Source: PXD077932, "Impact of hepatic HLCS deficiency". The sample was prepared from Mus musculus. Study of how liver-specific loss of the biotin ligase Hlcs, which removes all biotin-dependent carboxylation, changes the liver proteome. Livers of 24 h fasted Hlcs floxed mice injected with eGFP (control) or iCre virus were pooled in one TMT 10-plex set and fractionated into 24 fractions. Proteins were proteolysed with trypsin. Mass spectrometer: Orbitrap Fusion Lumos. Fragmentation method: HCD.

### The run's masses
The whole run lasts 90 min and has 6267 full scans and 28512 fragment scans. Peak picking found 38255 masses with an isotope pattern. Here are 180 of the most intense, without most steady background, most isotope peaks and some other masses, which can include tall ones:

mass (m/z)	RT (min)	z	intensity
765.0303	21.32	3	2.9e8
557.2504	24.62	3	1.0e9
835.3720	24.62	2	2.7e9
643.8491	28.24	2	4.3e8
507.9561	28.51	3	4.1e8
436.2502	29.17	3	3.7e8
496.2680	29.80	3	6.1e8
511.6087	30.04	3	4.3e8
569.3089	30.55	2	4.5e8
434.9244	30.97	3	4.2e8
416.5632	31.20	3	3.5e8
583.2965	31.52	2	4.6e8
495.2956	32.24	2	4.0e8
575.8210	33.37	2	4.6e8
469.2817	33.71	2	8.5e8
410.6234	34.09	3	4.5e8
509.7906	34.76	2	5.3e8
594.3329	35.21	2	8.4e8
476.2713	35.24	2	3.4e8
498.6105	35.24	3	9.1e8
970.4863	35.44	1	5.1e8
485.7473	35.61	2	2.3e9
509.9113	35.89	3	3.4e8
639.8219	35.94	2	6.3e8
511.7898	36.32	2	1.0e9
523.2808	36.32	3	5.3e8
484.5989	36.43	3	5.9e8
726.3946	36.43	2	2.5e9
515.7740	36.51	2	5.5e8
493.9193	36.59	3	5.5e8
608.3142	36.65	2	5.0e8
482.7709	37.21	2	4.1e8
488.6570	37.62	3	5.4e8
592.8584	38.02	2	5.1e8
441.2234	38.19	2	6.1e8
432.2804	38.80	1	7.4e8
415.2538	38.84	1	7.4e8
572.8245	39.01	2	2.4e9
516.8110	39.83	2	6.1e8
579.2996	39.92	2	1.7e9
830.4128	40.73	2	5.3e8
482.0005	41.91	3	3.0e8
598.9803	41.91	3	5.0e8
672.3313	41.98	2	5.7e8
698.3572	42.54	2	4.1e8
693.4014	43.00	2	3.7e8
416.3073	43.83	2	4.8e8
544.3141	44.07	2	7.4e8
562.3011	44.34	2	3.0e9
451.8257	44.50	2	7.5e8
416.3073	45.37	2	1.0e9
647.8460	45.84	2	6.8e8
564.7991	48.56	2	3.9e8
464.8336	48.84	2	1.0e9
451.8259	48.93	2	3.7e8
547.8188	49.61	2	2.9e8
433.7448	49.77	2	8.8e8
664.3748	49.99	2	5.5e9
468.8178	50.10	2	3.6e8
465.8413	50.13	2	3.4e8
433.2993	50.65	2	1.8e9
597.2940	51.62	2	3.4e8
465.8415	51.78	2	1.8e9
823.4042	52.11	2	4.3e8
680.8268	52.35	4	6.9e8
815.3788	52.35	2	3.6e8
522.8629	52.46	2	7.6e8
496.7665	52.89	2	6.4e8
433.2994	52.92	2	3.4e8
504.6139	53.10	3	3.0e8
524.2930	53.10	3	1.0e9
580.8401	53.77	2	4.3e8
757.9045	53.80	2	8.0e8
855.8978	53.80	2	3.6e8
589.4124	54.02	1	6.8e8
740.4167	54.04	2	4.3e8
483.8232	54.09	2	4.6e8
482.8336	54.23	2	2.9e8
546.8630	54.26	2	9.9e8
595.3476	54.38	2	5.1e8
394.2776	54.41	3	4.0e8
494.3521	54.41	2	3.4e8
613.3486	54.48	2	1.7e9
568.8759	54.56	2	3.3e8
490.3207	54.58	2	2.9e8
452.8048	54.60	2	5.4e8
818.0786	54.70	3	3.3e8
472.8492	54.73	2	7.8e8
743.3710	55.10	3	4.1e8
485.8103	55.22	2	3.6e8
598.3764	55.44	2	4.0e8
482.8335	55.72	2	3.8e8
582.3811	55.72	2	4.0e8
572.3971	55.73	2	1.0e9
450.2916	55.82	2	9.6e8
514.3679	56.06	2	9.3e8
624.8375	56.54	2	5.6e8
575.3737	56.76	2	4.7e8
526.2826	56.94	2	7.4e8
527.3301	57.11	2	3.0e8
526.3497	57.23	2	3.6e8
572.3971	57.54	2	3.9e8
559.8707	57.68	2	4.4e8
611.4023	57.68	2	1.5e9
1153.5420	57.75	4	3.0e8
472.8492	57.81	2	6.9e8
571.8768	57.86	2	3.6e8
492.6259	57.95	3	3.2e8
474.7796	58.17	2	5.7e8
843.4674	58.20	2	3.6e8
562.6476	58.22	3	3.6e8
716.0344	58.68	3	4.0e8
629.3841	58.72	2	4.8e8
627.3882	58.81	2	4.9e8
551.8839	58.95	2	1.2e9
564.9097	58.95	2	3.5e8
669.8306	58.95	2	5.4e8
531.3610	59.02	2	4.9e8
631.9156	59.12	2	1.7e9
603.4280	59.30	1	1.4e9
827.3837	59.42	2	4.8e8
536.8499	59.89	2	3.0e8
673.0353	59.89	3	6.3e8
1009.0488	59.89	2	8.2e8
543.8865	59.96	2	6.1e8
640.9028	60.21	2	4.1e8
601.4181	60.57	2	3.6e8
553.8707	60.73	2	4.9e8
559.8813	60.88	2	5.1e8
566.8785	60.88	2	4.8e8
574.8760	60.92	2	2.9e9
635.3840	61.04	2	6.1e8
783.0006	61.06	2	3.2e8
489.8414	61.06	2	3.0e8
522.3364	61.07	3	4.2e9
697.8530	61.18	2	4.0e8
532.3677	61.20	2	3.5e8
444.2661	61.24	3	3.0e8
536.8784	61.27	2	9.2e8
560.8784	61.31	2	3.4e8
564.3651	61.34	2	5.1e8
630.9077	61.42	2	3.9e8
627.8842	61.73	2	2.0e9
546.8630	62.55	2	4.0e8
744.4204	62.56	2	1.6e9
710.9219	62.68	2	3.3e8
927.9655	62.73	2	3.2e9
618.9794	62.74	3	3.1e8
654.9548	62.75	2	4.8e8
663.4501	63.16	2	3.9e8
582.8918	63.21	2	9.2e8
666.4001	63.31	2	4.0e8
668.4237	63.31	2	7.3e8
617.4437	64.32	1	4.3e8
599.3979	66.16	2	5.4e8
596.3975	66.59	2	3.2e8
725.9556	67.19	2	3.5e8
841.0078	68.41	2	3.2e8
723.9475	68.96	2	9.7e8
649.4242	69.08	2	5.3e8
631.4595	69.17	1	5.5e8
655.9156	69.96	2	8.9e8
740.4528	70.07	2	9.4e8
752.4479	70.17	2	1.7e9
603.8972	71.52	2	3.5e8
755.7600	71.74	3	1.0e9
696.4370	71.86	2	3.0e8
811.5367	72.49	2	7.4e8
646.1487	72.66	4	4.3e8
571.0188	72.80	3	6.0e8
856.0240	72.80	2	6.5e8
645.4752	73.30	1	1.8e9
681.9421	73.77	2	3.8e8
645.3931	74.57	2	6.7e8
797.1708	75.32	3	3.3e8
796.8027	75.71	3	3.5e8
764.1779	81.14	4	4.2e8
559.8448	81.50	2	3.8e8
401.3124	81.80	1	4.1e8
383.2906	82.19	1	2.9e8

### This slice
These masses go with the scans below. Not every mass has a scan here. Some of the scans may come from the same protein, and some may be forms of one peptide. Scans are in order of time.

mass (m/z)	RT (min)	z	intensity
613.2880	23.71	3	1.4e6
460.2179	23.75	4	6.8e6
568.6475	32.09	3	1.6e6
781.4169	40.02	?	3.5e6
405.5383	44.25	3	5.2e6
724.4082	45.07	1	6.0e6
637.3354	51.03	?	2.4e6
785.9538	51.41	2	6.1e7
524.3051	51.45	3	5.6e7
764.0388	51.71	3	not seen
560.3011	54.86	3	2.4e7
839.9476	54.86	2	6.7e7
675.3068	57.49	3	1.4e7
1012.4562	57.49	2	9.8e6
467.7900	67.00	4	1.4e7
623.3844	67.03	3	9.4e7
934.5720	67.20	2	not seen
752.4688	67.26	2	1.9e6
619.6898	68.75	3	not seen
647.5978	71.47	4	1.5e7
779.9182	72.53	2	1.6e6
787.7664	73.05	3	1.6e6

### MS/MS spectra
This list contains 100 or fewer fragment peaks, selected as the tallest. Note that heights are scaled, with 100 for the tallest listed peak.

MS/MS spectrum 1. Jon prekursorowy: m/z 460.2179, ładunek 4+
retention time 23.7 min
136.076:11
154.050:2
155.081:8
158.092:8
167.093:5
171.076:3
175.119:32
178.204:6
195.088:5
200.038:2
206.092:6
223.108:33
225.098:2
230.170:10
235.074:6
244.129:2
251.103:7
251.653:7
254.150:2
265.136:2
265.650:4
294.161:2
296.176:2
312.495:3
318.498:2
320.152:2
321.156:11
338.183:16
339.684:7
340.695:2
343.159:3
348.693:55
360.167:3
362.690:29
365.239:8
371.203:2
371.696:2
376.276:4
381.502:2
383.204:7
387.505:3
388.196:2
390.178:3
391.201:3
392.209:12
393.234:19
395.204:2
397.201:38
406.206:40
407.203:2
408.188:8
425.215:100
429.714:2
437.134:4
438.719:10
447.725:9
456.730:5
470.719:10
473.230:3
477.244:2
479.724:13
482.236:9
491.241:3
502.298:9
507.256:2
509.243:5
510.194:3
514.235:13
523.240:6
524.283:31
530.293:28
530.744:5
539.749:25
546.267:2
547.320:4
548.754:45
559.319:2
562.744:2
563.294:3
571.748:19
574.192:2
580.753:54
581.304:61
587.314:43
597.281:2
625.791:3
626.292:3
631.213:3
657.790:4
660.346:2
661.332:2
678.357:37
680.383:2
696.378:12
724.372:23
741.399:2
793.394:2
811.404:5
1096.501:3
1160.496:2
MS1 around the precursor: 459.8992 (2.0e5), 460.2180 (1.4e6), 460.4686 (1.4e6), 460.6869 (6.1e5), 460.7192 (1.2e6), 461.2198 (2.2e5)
Peptide matches: {"(tmt)-YHGHSM(ox)SDPGVSYR": "very high, 99%"}
Source protein: Pyruvate dehydrogenase E1 component subunit alpha, somatic form, mitochondrial (Pdha1, P35486)
Ions assigned: Y immonium 136.08, int. PG 155.08, y1-NH3 158.09, int. HG-CO 167.09, y1 175.12, int. HG 195.09, int. SY-CO 223.11, int. HS 225.10, whole tag 230.17, int. SM(ox) 235.07, int. GVS 244.13, int. SY 251.10, int. PGV 254.15, b2++ 265.65, b3++ 294.16, b6+++ 320.15, y2-NH3 321.16, y2 338.18, y6++ 339.68, b4++ 362.69, a1 365.24, b8+++ 387.51, b1 393.23, b5++ 406.21, y3-H2O 407.20, y3-NH3 408.19, y3 425.22, int. SM(ox)SD 437.13, b6-H2O++ 470.72, b6++ 479.72, a2 502.30, y4-NH3 507.26, y9++ 514.24, b7++ 523.24, y4 524.28, b2 530.29, a3 559.32, y5-H2O 563.29, b8-H2O++ 571.75, b8++ 580.75, y5 581.30, b3 587.31, b10++ 657.79, y6-H2O 660.35, y6-NH3 661.33, y6 678.36, a4 696.38, b4 724.37, b5 811.40, b8-CH4SO 1096.50, b8 1160.50

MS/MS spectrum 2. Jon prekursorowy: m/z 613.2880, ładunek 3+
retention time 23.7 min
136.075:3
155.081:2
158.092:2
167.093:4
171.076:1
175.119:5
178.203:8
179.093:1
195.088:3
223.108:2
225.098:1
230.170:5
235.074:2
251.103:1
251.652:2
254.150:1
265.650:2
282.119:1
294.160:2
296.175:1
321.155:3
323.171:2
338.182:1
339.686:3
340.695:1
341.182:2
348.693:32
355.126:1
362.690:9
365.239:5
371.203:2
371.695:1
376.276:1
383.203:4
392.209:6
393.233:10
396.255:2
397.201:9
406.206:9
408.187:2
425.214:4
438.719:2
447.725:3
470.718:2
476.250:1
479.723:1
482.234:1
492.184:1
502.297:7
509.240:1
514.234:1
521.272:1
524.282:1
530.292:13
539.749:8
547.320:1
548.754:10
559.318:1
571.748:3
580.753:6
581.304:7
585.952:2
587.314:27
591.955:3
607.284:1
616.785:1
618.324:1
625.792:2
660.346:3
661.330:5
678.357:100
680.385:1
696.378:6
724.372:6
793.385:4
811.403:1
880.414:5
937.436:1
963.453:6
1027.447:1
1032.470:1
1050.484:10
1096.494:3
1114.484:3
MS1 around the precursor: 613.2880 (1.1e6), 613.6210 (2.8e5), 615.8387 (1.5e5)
The same neutral mass as scan 1, in a different charge state and at about the same time. The peaks in common include that scan's y1, y2, y3, y4, y5, y6, y6++ and y9++.
Peptide matches: {"(tmt)-YHGHSM(ox)SDPGVSYR": "very high, 99%"}
Source protein: Pyruvate dehydrogenase E1 component subunit alpha, somatic form, mitochondrial (Pdha1, P35486)
Ions assigned: Y immonium 136.08, int. PG 155.08, y1-NH3 158.09, int. HG-CO 167.09, y1 175.12, int. HG 195.09, int. SY-CO 223.11, int. HS 225.10, whole tag 230.17, int. SM(ox) 235.07, int. SY 251.10, int. PGV 254.15, b2++ 265.65, int. GHS 282.12, b3++ 294.16, y2-NH3 321.16, y2 338.18, y6++ 339.69, int. PGVS 341.18, b4++ 362.69, a1 365.24, b1 393.23, b5++ 406.21, y3-NH3 408.19, y3 425.21, b6-H2O++ 470.72, b6++ 479.72, a2 502.30, y9++ 514.23, y4 524.28, b2 530.29, a3 559.32, b8-H2O++ 571.75, b8++ 580.75, y5 581.30, b3 587.31, p-CH4SO+++ 591.96, p-H2O+++ 607.28, y6-H2O 660.35, y6-NH3 661.33, y6 678.36, a4 696.38, b4 724.37, y7 793.39, b5 811.40, y8 880.41, y9-CH4SO 963.45, y9 1027.45, y10-CH4SO 1050.48, b8-CH4SO 1096.49, y10 1114.48

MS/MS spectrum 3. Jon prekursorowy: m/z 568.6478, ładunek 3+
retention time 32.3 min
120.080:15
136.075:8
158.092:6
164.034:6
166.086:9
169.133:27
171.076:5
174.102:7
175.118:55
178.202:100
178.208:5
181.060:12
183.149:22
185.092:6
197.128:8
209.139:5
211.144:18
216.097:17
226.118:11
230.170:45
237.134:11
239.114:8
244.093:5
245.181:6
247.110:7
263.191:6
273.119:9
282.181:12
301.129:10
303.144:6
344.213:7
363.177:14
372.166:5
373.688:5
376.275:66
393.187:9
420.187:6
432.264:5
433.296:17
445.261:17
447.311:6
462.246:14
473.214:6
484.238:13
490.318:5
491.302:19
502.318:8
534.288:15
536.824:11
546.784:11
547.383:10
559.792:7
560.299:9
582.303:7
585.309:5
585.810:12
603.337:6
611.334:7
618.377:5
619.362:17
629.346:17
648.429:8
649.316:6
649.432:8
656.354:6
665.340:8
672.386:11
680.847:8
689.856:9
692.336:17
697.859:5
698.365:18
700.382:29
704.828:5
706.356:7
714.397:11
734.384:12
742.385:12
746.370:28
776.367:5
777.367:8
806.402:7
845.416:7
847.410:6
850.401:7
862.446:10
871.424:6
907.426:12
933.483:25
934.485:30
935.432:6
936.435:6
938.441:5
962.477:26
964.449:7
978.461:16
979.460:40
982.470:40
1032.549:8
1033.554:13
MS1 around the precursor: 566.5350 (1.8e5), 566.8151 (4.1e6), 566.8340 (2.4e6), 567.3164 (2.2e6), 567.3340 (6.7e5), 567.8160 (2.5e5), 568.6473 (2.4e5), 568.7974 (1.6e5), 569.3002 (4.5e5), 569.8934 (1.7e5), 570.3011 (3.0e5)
Peptide matches: {"IPVPQHVAQDQDK(tmt)": "very high, 99%"}
Source protein: Probable leucine--tRNA ligase, mitochondrial (Lars2, Q8VDC0)
Ions assigned: a2 183.15, b2 211.14, whole tag 230.17, y1 376.28, y2 491.30, b10-H2O++ 534.29, y8++ 585.31, y3 619.36, b6 672.39, y10++ 697.86, y4 734.38, y5-NH3 845.42, y5 862.45, y6 933.48, y6 isotope 934.49, y7 1032.55

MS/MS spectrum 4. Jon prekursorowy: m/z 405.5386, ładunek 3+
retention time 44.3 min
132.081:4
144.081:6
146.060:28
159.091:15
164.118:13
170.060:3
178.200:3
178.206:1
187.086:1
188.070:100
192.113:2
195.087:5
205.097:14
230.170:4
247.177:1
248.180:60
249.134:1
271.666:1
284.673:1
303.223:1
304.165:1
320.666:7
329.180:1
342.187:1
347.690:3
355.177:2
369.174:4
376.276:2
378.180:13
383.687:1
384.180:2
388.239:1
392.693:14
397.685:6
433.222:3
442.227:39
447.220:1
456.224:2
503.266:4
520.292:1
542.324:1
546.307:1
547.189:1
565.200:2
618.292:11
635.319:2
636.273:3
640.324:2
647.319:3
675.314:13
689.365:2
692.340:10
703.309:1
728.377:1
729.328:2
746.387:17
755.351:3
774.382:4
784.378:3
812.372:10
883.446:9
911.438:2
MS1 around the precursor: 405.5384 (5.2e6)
Peptide matches: {"(tmt)-HGTDDGVVW": "very high, 98%"}
Source protein: Fibrinogen beta chain (Fgb, Q8K0E8)
Ions assigned: W immonium 159.09, y1-H2O 187.09, y1 205.10, whole tag 230.17, y2 304.17, b4++ 320.67, b5-H2O++ 369.17, b5++ 378.18, b6-H2O++ 397.69, b7-H2O++ 447.22, b7++ 456.22, b4 640.32, b5 755.35, a6 784.38, b6 812.37, a7 883.45, b7 911.44

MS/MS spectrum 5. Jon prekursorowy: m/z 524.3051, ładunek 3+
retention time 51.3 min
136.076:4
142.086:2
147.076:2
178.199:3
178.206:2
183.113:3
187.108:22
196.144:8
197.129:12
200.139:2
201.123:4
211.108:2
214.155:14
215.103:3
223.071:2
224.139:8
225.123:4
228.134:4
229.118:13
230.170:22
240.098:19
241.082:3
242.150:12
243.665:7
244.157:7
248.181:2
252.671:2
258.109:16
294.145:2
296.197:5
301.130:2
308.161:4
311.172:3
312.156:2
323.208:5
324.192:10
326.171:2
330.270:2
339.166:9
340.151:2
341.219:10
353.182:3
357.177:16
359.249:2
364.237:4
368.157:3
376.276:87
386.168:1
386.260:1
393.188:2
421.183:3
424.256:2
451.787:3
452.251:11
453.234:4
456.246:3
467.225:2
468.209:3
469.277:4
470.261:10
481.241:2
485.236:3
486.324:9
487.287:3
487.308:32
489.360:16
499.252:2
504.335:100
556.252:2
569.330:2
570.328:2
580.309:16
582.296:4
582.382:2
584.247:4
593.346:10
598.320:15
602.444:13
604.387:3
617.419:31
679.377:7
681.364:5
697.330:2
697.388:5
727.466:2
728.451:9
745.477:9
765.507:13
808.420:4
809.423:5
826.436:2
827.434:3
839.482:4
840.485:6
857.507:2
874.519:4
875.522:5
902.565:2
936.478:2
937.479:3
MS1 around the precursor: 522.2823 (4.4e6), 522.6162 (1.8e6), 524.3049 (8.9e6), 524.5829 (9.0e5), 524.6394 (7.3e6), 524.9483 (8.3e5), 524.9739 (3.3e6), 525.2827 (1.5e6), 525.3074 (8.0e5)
Peptide matches: {"QLVEQVEQIQK(tmt)": "very high, 99%"}
Source protein: Transmembrane emp24 domain-containing protein 9 (Tmed9, Q99KF1)
Ions assigned: int. QV-CO 200.14, int. VE-CO 201.12, int. VE-H2O 211.11, a2 214.16, b2-H2O 224.14, b2-NH3 225.12, int. QV 228.13, int. VE 229.12, whole tag 230.17, int. EQ-H2O 240.10, b2 242.15, y2-NH3++ 244.16, y2++ 252.67, int. EQ 258.11, b3-H2O 323.21, b3-NH3 324.19, int. VEQ-H2O 339.17, b3 341.22, int. VEQ 357.18, y1-NH3 359.25, y1 376.28, b4-H2O 452.25, b4-NH3 453.23, int. VEQV 456.25, b4 470.26, int. QVEQ 485.24, y2-H2O 486.32, y2-NH3 487.31, int. EQIQ 499.25, y2 504.34, a5 570.33, b5-H2O 580.31, b5 598.32, y3 617.42, b6-H2O 679.38, b6 697.39, y4-H2O 727.47, y4-NH3 728.45, y4 745.48, b7-H2O 808.42, b7 826.44, y5 874.52, b8-H2O 936.48

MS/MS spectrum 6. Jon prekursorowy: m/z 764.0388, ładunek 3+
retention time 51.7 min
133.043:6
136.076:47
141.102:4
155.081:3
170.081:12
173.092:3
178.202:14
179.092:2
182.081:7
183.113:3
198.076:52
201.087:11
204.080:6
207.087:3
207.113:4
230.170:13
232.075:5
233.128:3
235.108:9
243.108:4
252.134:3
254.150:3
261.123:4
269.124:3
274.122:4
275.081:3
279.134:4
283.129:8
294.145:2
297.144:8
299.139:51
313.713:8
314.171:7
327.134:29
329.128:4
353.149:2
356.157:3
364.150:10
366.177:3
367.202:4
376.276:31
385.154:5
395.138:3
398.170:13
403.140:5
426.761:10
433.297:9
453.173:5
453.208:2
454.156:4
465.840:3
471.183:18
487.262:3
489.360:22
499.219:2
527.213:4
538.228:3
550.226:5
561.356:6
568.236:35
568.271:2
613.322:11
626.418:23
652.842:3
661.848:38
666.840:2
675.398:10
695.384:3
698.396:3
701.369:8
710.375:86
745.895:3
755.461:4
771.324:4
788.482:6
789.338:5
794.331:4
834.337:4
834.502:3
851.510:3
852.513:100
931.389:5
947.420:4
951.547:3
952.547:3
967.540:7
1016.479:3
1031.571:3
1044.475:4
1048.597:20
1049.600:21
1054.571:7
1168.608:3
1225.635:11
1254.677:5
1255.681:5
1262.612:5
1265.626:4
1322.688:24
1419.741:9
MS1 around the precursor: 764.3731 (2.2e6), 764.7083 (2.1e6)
Peptide matches: {"YYAELC(cam)APPGNSDPEHLK(tmt)": "very high, 99%"}
Source protein: Phosphopentomutase (Pgm2, Q7TSV4)
Ions assigned: C(cam) immonium 133.04, Y immonium 136.08, int. PG 155.08, int. AE-CO 173.09, int. AE 201.09, int. C(cam)A-CO 204.08, int. YA-CO 207.11, whole tag 230.17, int. C(cam)A 232.08, int. YA 235.11, int. PPG 252.13, int. PGN 269.12, int. LC(cam) 274.12, a2 299.14, y3++ 313.71, int. AEL 314.17, b2 327.13, int. C(cam)AP 329.13, int. PGNS 356.16, int. YAE 364.15, int. PPGN 366.18, y1 376.28, b3 398.17, y5++ 426.76, int. PPGNS 453.21, int. PGNSD 471.18, y2 489.36, a4 499.22, b4 527.21, int. PPGNSD 568.24, y9++ 613.32, y3 626.42, y10-H2O++ 652.84, y10++ 661.85, y11-H2O++ 701.37, y11++ 710.38, y12++ 745.90, y4 755.46, y5-H2O 834.50, y5 852.51, y6 967.54, y7 1054.57, y8 1168.61, y9 1225.64, y10 1322.69, y11 1419.74

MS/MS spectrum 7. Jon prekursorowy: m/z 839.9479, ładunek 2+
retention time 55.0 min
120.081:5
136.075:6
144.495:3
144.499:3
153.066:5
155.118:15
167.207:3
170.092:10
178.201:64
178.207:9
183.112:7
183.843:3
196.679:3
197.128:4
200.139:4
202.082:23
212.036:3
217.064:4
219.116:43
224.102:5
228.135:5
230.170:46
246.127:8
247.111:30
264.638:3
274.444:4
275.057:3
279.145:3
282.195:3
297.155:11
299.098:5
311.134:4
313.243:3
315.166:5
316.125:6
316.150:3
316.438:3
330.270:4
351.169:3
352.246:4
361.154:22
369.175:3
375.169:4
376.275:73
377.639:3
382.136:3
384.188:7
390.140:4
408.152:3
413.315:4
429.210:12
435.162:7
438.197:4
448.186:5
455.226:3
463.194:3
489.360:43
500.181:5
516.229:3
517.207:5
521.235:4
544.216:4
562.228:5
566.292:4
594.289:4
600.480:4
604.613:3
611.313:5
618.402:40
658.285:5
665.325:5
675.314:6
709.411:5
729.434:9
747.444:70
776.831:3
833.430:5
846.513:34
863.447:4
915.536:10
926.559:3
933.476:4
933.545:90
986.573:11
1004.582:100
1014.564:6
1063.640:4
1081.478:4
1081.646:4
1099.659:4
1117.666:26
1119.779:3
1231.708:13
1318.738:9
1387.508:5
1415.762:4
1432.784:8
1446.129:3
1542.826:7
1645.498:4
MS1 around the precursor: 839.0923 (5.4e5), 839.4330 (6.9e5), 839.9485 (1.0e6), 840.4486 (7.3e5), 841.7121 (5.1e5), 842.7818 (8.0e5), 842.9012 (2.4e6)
Peptide matches: {"M(ox)VNSNLASVEELK(tmt)": "very high, 99%"}
Source protein: Pyruvate dehydrogenase E1 component subunit alpha, somatic form, mitochondrial (Pdha1, P35486)
Ions assigned: b2-CH4SO 183.11, int. NL-CO 200.14, int. NS 202.08, a2 219.12, int. NL 228.14, whole tag 230.17, b2 247.11, b3-CH4SO 297.16, int. SNL 315.17, int. NSN 316.13, int. SVE 316.15, b3 361.15, y1 376.28, b4-CH4SO 384.19, int. NSNL 429.21, b4 448.19, y2 489.36, b5-H2O 544.22, b5 562.23, b6-CH4SO 611.31, y3 618.40, b6-NH3 658.29, b6 675.31, y4-H2O 729.43, y4 747.44, y5 846.51, y6-H2O 915.54, y6 933.55, y7-H2O 986.57, y7 1004.58, y8-H2O 1099.66, y8 1117.67, y9 1231.71, y10 1318.74, y11-NH3 1415.76, y11 1432.78

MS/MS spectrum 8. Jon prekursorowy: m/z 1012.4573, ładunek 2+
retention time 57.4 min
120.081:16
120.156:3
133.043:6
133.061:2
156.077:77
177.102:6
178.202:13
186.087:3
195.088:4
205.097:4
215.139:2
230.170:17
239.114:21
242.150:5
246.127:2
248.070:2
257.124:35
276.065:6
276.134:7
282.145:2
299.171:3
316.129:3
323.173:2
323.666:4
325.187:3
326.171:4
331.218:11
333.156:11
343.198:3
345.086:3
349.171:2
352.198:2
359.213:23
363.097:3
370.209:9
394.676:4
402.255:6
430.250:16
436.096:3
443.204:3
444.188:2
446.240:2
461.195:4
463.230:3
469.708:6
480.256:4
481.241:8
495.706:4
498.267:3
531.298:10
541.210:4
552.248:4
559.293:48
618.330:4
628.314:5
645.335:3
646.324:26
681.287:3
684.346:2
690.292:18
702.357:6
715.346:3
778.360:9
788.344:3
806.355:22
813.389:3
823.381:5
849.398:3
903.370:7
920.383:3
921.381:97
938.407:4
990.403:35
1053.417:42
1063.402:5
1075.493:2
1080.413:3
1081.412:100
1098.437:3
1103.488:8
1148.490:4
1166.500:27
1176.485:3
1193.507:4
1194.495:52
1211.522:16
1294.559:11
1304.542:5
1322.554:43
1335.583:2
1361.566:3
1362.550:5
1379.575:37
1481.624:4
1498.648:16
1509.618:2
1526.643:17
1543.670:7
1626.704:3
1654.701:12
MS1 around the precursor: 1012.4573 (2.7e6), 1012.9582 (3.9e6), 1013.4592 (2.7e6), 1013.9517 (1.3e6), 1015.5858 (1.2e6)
Peptide matches: {"(tmt)-EAESC(cam)DC(cam)LQGFQLTH": "very high, 99%"}
Source protein: Tubulin beta-5 chain (Tubb5, P99024) (or a close relative)
Ions assigned: F immonium 120.08, C(cam) immonium 133.04, y1 156.08, int. GF-CO 177.10, int. QG 186.09, int. GF 205.10, int. LT 215.14, whole tag 230.17, y2-H2O 239.11, int. LQ 242.15, int. SC(cam) 248.07, y2 257.12, int. C(cam)D 276.07, int. FQ 276.13, int. LQG 299.17, int. QLT-H2O 325.19, a1 331.22, int. QGF 333.16, int. QLT 343.20, int. SC(cam)D-H2O 345.09, y3-H2O 352.20, b1 359.21, int. SC(cam)D 363.10, y3 370.21, a2 402.26, b2 430.25, int. C(cam)DC(cam) 436.10, int. LQGF 446.24, y4-H2O 480.26, y4-NH3 481.24, y4 498.27, a3 531.30, b3 559.29, a4 618.33, b4-H2O 628.31, y5 645.34, b4 646.32, y11-NH3++ 681.29, y6-H2O 684.35, y6 702.36, a5 778.36, b5-H2O 788.34, b5 806.36, y7-NH3 813.39, b6-H2O 903.37, b6 921.38, a7 1053.42, b7-H2O 1063.40, b7 1081.41, a8 1166.50, b8-H2O 1176.49, b8 1194.50, a9 1294.56, b9-H2O 1304.54, b9 1322.55, b10-H2O 1361.57, b10-NH3 1362.55, b10 1379.58, a11 1498.65, b11-NH3 1509.62, b11 1526.64, a12 1626.70, b12 1654.70

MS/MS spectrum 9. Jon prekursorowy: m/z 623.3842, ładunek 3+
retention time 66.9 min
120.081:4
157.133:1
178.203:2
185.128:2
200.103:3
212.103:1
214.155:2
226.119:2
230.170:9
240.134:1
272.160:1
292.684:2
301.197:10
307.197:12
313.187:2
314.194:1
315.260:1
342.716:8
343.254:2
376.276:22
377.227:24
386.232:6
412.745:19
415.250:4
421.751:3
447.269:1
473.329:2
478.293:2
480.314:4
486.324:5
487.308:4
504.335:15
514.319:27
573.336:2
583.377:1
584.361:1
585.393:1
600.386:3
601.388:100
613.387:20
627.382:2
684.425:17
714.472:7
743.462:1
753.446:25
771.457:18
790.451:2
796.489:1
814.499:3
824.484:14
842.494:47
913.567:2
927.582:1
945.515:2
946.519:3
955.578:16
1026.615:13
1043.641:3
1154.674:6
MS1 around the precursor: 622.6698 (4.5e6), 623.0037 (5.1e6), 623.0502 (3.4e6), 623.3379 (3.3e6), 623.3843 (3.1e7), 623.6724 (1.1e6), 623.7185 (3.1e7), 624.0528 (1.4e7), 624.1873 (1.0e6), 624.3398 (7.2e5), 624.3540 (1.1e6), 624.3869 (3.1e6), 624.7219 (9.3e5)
Peptide matches: {"(tmt)-ANVVASALAQIPQK(tmt)": "very high, 99%"}
Source protein: UDP-glucuronosyltransferase (Ugt2b1, Q8R084)
Ions assigned: int. AL-CO 157.13, int. AL 185.13, int. AQ 200.10, int. PQ 226.12, whole tag 230.17, int. SAL 272.16, y3-NH3++ 292.68, y3++ 301.20, int. NVV 313.19, y1 376.28, b2 415.25, a3 486.32, y2-NH3 487.31, y2 504.34, b3 514.32, y3-H2O 583.38, y3-NH3 584.36, a4 585.39, y3 601.39, b4 613.39, b5 684.43, y4 714.47, a6 743.46, b6-H2O 753.45, b6 771.46, a7 814.50, b7-H2O 824.48, b7 842.49, y6 913.57, a8 927.58, b8 955.58, b9 1026.62, b10 1154.67

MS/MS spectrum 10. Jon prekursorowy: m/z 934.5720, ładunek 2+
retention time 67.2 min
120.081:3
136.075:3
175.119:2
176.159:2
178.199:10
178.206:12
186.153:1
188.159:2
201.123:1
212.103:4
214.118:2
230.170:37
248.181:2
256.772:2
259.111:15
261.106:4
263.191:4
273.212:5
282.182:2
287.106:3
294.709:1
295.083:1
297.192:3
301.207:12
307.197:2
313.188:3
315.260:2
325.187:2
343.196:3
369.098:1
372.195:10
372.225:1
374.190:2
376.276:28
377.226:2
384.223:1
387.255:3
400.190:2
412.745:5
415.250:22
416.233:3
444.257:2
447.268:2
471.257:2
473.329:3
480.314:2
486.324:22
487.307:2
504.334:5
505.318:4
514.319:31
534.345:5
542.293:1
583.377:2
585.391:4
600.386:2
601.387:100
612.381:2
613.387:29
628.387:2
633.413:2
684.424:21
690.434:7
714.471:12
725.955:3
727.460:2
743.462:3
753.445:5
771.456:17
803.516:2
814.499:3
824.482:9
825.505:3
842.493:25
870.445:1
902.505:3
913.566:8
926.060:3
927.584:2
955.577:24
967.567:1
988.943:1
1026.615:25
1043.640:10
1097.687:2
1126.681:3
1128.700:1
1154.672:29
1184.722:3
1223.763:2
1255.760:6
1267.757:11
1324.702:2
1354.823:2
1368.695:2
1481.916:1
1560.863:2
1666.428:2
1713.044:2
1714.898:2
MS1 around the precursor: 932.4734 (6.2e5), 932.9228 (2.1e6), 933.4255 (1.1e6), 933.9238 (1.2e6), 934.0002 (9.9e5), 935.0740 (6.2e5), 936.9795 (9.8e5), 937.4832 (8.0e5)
Same neutral mass as scan 9, in a different charge state and at about the same time. The peaks in common include that scan's b8, b9, b10, y1, y2, y3, y4 and y6.
Peptide matches: {"(tmt)-ANVVASALAQIPQK(tmt)": "very high, 99%"}
Source protein: UDP-glucuronosyltransferase (Ugt2b1, Q8R084)
Ions assigned: int. NV 214.12, whole tag 230.17, a1 273.21, b1 301.21, int. NVV 313.19, int. ASAL 343.20, y1 376.28, int. NVVA 384.22, a2 387.26, b2 415.25, a3 486.32, y2-NH3 487.31, y2 504.33, y7-NH3++ 505.32, b3 514.32, y3-H2O 583.38, a4 585.39, y3 601.39, b4 613.39, y10++ 628.39, b5 684.42, y4 714.47, a6 743.46, b6-H2O 753.45, b6 771.46, a7 814.50, b7-H2O 824.48, y5-NH3 825.51, b7 842.49, y6 913.57, p-NH3++ 926.06, a8 927.58, b8 955.58, b9 1026.62, y8 1097.69, a10 1126.68, b10 1154.67, y9 1184.72, y10 1255.76, b11 1267.76, y11 1354.82

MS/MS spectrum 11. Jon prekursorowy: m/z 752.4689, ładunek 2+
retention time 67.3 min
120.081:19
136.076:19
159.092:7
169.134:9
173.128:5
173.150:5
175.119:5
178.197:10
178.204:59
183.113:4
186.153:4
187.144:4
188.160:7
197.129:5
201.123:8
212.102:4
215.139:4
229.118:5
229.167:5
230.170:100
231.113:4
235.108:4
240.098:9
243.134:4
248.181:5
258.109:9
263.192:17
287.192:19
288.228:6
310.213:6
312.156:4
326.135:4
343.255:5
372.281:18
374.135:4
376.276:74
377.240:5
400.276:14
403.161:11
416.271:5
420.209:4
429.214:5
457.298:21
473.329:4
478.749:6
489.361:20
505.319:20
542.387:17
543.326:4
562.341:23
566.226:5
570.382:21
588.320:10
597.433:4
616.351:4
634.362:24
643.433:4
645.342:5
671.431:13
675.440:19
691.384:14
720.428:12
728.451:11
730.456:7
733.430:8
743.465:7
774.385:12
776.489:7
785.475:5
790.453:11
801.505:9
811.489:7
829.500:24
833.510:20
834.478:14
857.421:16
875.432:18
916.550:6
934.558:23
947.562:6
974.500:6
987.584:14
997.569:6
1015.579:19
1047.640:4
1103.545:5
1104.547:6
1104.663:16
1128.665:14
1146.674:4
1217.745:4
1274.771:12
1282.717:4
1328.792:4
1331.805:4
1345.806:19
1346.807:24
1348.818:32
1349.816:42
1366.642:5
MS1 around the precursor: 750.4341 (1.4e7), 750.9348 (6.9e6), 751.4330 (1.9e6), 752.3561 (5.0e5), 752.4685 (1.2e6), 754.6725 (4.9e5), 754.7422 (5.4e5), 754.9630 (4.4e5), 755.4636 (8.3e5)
Peptide matches: {"(tmt)-GLGLTGTWLK(tmt)": "very high, 99%"}
Source protein: Methylated-DNA--protein-cysteine methyltransferase (Mgmt, P26187)
Ions assigned: W immonium 159.09, whole tag 230.17, b1 287.19, a2 372.28, y1 376.28, b2 400.28, b3 457.30, y2 489.36, a4 542.39, b4 570.38, a5 643.43, b5 671.43, y3 675.44, b6 728.45, p-H2O++ 743.47, y4 776.49, a7 801.51, b7-H2O 811.49, b7 829.50, y5 833.51, y6-H2O 916.55, y6 934.56, a8 987.58, b8-H2O 997.57, b8 1015.58, y7 1047.64, y8 1104.66, b9 1128.67, y9 1217.75

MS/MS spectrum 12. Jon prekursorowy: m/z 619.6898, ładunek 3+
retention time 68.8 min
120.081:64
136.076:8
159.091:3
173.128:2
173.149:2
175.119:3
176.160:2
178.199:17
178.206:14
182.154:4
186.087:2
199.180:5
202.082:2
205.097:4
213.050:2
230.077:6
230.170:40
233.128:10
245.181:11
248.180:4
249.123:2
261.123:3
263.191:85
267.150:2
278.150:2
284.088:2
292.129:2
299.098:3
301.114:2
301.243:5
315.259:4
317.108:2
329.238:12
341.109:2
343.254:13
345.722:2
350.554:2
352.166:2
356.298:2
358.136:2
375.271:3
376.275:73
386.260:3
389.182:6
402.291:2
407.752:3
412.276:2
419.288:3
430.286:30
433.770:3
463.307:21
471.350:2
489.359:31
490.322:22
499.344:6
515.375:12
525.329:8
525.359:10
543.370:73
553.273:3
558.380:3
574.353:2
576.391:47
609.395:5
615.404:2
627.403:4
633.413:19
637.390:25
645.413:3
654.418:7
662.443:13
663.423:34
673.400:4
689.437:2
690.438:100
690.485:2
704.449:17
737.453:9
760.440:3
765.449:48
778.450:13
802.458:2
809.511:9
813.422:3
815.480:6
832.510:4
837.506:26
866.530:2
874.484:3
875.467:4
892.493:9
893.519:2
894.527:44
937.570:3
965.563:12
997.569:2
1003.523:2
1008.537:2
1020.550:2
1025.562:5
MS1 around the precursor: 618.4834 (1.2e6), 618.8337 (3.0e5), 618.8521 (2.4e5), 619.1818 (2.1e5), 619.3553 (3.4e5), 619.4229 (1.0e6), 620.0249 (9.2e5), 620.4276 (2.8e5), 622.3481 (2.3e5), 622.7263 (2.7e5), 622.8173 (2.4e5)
Peptide matches: {"(tmt)-VTIFFGANDSSLK(tmt)": "very high, 99%"}
Source protein: Isoamyl acetate-hydrolyzing esterase 1 homolog (Iah1, Q9DB29)
Ions assigned: F immonium 120.08, int. AN 186.09, int. ND-CO 202.08, int. FG 205.10, int. ND 230.08, whole tag 230.17, y2++ 245.18, int. NDS-H2O 299.10, int. AND 301.11, a1 301.24, int. NDS 317.11, b1 329.24, int. FFG 352.17, int. GAND 358.14, y1 376.28, a2 402.29, b2-H2O 412.28, b2 430.29, y2-H2O 471.35, y2 489.36, a3 515.38, b3-H2O 525.36, b3 543.37, y3-H2O 558.38, y3 576.39, y4-H2O 645.41, a4 662.44, y4 663.42, b4 690.44, y5-H2O 760.44, y5 778.45, a5 809.51, b5 837.51, a6 866.53, y6-H2O 874.48, y6-NH3 875.47, y6 892.49, b6 894.53, a7 937.57, b7 965.56, y8-NH3 1003.52, y8 1020.55

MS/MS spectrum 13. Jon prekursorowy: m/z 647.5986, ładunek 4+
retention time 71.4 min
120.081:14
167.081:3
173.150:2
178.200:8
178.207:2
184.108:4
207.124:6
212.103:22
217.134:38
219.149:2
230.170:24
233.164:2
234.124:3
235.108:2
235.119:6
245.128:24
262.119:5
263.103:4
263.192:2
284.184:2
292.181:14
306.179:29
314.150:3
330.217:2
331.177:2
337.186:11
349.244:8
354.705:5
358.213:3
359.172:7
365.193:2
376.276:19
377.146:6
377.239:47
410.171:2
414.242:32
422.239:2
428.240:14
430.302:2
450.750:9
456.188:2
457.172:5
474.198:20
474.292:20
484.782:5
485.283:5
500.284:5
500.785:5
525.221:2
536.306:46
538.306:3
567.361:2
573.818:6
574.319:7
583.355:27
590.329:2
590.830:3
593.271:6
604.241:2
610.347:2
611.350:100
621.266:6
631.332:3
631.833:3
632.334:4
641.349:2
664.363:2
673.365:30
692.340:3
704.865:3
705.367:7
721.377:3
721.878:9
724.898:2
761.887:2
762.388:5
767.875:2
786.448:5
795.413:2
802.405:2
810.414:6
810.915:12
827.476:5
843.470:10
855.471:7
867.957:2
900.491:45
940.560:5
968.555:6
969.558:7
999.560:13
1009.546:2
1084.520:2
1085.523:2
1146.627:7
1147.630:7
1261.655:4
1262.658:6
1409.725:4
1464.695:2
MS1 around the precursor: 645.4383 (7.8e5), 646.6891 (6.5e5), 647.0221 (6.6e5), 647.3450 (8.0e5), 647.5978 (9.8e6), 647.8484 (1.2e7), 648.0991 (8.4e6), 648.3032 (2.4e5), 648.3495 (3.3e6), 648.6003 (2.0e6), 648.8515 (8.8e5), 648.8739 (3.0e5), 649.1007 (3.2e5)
Peptide matches: {"(tmt)-FPHPFLPNFDFVGGLHC(cam)K(tmt)": "very high, 99%"}
Source protein: UDP-glucuronosyltransferase (Ugt2b1, Q8R084)
Ions assigned: F immonium 120.08, int. PN-CO 184.11, int. PH-CO 207.12, int. PN 212.10, int. PF-CO 217.13, whole tag 230.17, int. NF-CO 234.12, int. FD-CO 235.11, int. PH 235.12, int. PF 245.13, int. NF 262.12, int. FD 263.10, b3++ 306.18, y3++ 337.19, a1 349.24, b4++ 354.71, int. PFL 358.21, int. PNF 359.17, int. GGLH 365.19, y1 376.28, int. NFD 377.15, b1 377.24, int. FDF 410.17, y5++ 422.24, b5++ 428.24, y6++ 450.75, int. PNFD 474.20, b2 474.29, b6++ 484.78, b6++ isotope 485.28, y7++ 500.28, y7++ isotope 500.79, y2 536.31, y8++ 573.82, y8++ isotope 574.32, a3 583.36, b8++ 590.33, b8++ isotope 590.83, b3 611.35, int. PNFDF 621.27, y9++ 631.33, y9++ isotope 631.83, y9++ 2nd isotope 632.33, y3 673.37, y10++ 704.87, y16+++ 705.37, b10++ 721.38, y11++ 761.89, y4 786.45, y12++ 810.41, a5 827.48, y5 843.47, b5 855.47, y6 900.49, a6 940.56, b6 968.56, b6 isotope 969.56, y7 999.56, y8 1146.63, y8 isotope 1147.63, y9 1261.66, y9 isotope 1262.66

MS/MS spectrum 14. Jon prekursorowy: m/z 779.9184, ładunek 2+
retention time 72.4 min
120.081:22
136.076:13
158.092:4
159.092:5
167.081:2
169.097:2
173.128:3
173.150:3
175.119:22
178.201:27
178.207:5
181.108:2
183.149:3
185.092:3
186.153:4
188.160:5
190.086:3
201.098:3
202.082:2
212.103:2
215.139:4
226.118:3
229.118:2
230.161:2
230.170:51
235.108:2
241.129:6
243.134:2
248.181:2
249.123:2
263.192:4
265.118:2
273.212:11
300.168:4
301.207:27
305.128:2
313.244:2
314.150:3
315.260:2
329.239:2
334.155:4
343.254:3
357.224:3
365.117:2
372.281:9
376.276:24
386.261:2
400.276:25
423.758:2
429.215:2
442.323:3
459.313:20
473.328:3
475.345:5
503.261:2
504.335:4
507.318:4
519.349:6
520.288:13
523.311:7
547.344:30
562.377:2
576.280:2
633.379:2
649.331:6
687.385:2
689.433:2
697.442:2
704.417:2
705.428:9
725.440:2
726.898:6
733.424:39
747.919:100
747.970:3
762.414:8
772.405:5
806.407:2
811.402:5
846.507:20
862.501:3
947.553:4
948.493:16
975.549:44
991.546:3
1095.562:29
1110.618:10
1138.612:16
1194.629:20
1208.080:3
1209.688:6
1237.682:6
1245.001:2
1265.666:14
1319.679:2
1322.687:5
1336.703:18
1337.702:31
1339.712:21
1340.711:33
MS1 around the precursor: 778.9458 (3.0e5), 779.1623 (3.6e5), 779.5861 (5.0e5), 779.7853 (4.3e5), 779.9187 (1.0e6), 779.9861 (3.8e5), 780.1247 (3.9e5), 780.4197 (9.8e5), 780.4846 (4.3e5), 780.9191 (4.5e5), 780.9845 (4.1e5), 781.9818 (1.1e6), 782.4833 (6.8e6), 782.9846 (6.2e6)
Peptide matches: {"(tmt)-AVFWIEYVM(ox)R": "very high, 99%"}
Source protein: UDP-glucuronosyltransferase (Ugt2b1, Q8R084)
Ions assigned: F immonium 120.08, Y immonium 136.08, y1-NH3 158.09, W immonium 159.09, y1 175.12, whole tag 230.17, a1 273.21, b1 301.21, y2-NH3 305.13, y3-CH4SO 357.22, a2 372.28, b2 400.28, int. WIE 429.22, a3 519.35, y4-CH4SO 520.29, b3 547.34, int. FWIE 576.28, y5-CH4SO 649.33, a4 705.43, b4 733.42, p-CH4SO++ 747.92, y6-CH4SO 762.41, b5 846.51, a6 947.55, y7-CH4SO 948.49, b6 975.55, y8-CH4SO 1095.56, a7 1110.62, b7 1138.61, y9-CH4SO 1194.63, a8 1209.69, b8 1237.68

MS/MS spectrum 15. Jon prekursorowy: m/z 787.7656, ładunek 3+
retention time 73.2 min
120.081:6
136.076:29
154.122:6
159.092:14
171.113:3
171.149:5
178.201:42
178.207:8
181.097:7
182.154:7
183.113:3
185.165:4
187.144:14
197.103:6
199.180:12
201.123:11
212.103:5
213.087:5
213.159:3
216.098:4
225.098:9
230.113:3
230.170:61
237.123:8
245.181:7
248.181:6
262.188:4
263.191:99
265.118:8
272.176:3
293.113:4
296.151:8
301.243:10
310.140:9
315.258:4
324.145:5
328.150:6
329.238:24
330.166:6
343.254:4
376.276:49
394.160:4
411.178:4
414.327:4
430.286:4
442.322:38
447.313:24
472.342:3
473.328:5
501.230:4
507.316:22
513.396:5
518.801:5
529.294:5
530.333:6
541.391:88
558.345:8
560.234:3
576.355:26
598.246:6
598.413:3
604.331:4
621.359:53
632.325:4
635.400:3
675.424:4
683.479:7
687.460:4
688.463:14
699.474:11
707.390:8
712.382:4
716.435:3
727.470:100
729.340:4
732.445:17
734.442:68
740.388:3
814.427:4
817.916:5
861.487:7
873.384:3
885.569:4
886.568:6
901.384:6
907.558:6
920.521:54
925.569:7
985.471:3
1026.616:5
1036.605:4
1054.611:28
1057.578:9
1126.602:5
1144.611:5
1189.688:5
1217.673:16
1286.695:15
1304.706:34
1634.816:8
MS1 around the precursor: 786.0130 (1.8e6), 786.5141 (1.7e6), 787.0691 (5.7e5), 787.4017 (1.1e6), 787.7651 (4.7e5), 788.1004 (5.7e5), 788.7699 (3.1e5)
Peptide matches: {"(tmt)-VLVWPTEYSHWINMK(tmt)": "very high, 99%"}
Source protein: UDP-glucuronosyltransferase (Ugt2b1, Q8R084)
Ions assigned: Y immonium 136.08, W immonium 159.09, int. LV-CO 185.17, int. SH-CO 197.10, int. LV 213.16, int. SH 225.10, whole tag 230.17, int. EY-CO 265.12, int. EY 293.11, int. HW-CO 296.15, a1 301.24, int. PTE-H2O 310.14, int. HW 324.15, int. PTE 328.15, b1 329.24, y1 376.28, int. TEY 394.16, int. SHW 411.18, a2 414.33, b2 442.32, y2 507.32, a3 513.40, y6++ 529.29, b3 541.39, y3-NH3 604.33, y3 621.36, a4 699.47, b10-H2O++ 712.38, y4-H2O 716.44, b4 727.47, y4 734.44, b11++ 814.43, y11++ 817.92, b6-H2O 907.56, y5 920.52, b6 925.57, a7 1026.62, b7-H2O 1036.61, b7 1054.61, y6 1057.58, y7-H2O 1126.60, y7 1144.61, a8 1189.69, b8 1217.67, b9-H2O 1286.70, b9 1304.71, y11 1634.82

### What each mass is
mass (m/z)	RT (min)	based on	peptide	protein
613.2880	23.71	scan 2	(tmt)-YHGHSM(ox)SDPGVSYR	Pdha1
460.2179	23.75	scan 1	(tmt)-YHGHSM(ox)SDPGVSYR	Pdha1
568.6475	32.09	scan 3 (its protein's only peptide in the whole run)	IPVPQHVAQDQDK(tmt)	Lars2 (rests on one peptide)
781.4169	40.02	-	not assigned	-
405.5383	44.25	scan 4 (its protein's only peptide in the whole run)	(tmt)-HGTDDGVVW	Fgb (rests on one peptide)
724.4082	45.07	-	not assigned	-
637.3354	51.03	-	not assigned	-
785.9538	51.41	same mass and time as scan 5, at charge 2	QLVEQVEQIQK(tmt)	Tmed9
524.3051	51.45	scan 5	QLVEQVEQIQK(tmt)	Tmed9
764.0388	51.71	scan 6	YYAELC(cam)APPGNSDPEHLK(tmt)	Pgm2
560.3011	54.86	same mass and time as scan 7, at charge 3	M(ox)VNSNLASVEELK(tmt)	Pdha1
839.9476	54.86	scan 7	M(ox)VNSNLASVEELK(tmt)	Pdha1
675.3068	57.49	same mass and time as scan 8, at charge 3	(tmt)-EAESC(cam)DC(cam)LQGFQLTH	Tubb5 (or a close relative)
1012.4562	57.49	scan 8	(tmt)-EAESC(cam)DC(cam)LQGFQLTH	Tubb5 (or a close relative)
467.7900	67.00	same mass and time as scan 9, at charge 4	(tmt)-ANVVASALAQIPQK(tmt)	Ugt2b1
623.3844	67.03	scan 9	(tmt)-ANVVASALAQIPQK(tmt)	Ugt2b1
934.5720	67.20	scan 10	(tmt)-ANVVASALAQIPQK(tmt)	Ugt2b1
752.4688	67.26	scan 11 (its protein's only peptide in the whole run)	(tmt)-GLGLTGTWLK(tmt)	Mgmt (rests on one peptide)
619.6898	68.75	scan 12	(tmt)-VTIFFGANDSSLK(tmt)	Iah1
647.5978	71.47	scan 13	(tmt)-FPHPFLPNFDFVGGLHC(cam)K(tmt)	Ugt2b1
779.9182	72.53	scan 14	(tmt)-AVFWIEYVM(ox)R	Ugt2b1
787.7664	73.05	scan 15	(tmt)-VLVWPTEYSHWINMK(tmt)	Ugt2b1

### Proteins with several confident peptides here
- Scans 1, 2 and 7: 2 peptides of Pyruvate dehydrogenase E1 component subunit alpha, somatic form, mitochondrial (Pdha1, P35486). These scans cover residues 289-302 and 324-336 of its 390 residues.
- Scans 9, 10, 13, 14 and 15: 4 peptides of UDP-glucuronosyltransferase (Ugt2b1, Q8R084). These scans cover residues 26-40, 267-284, 322-335 and 461-470 of its 529 residues.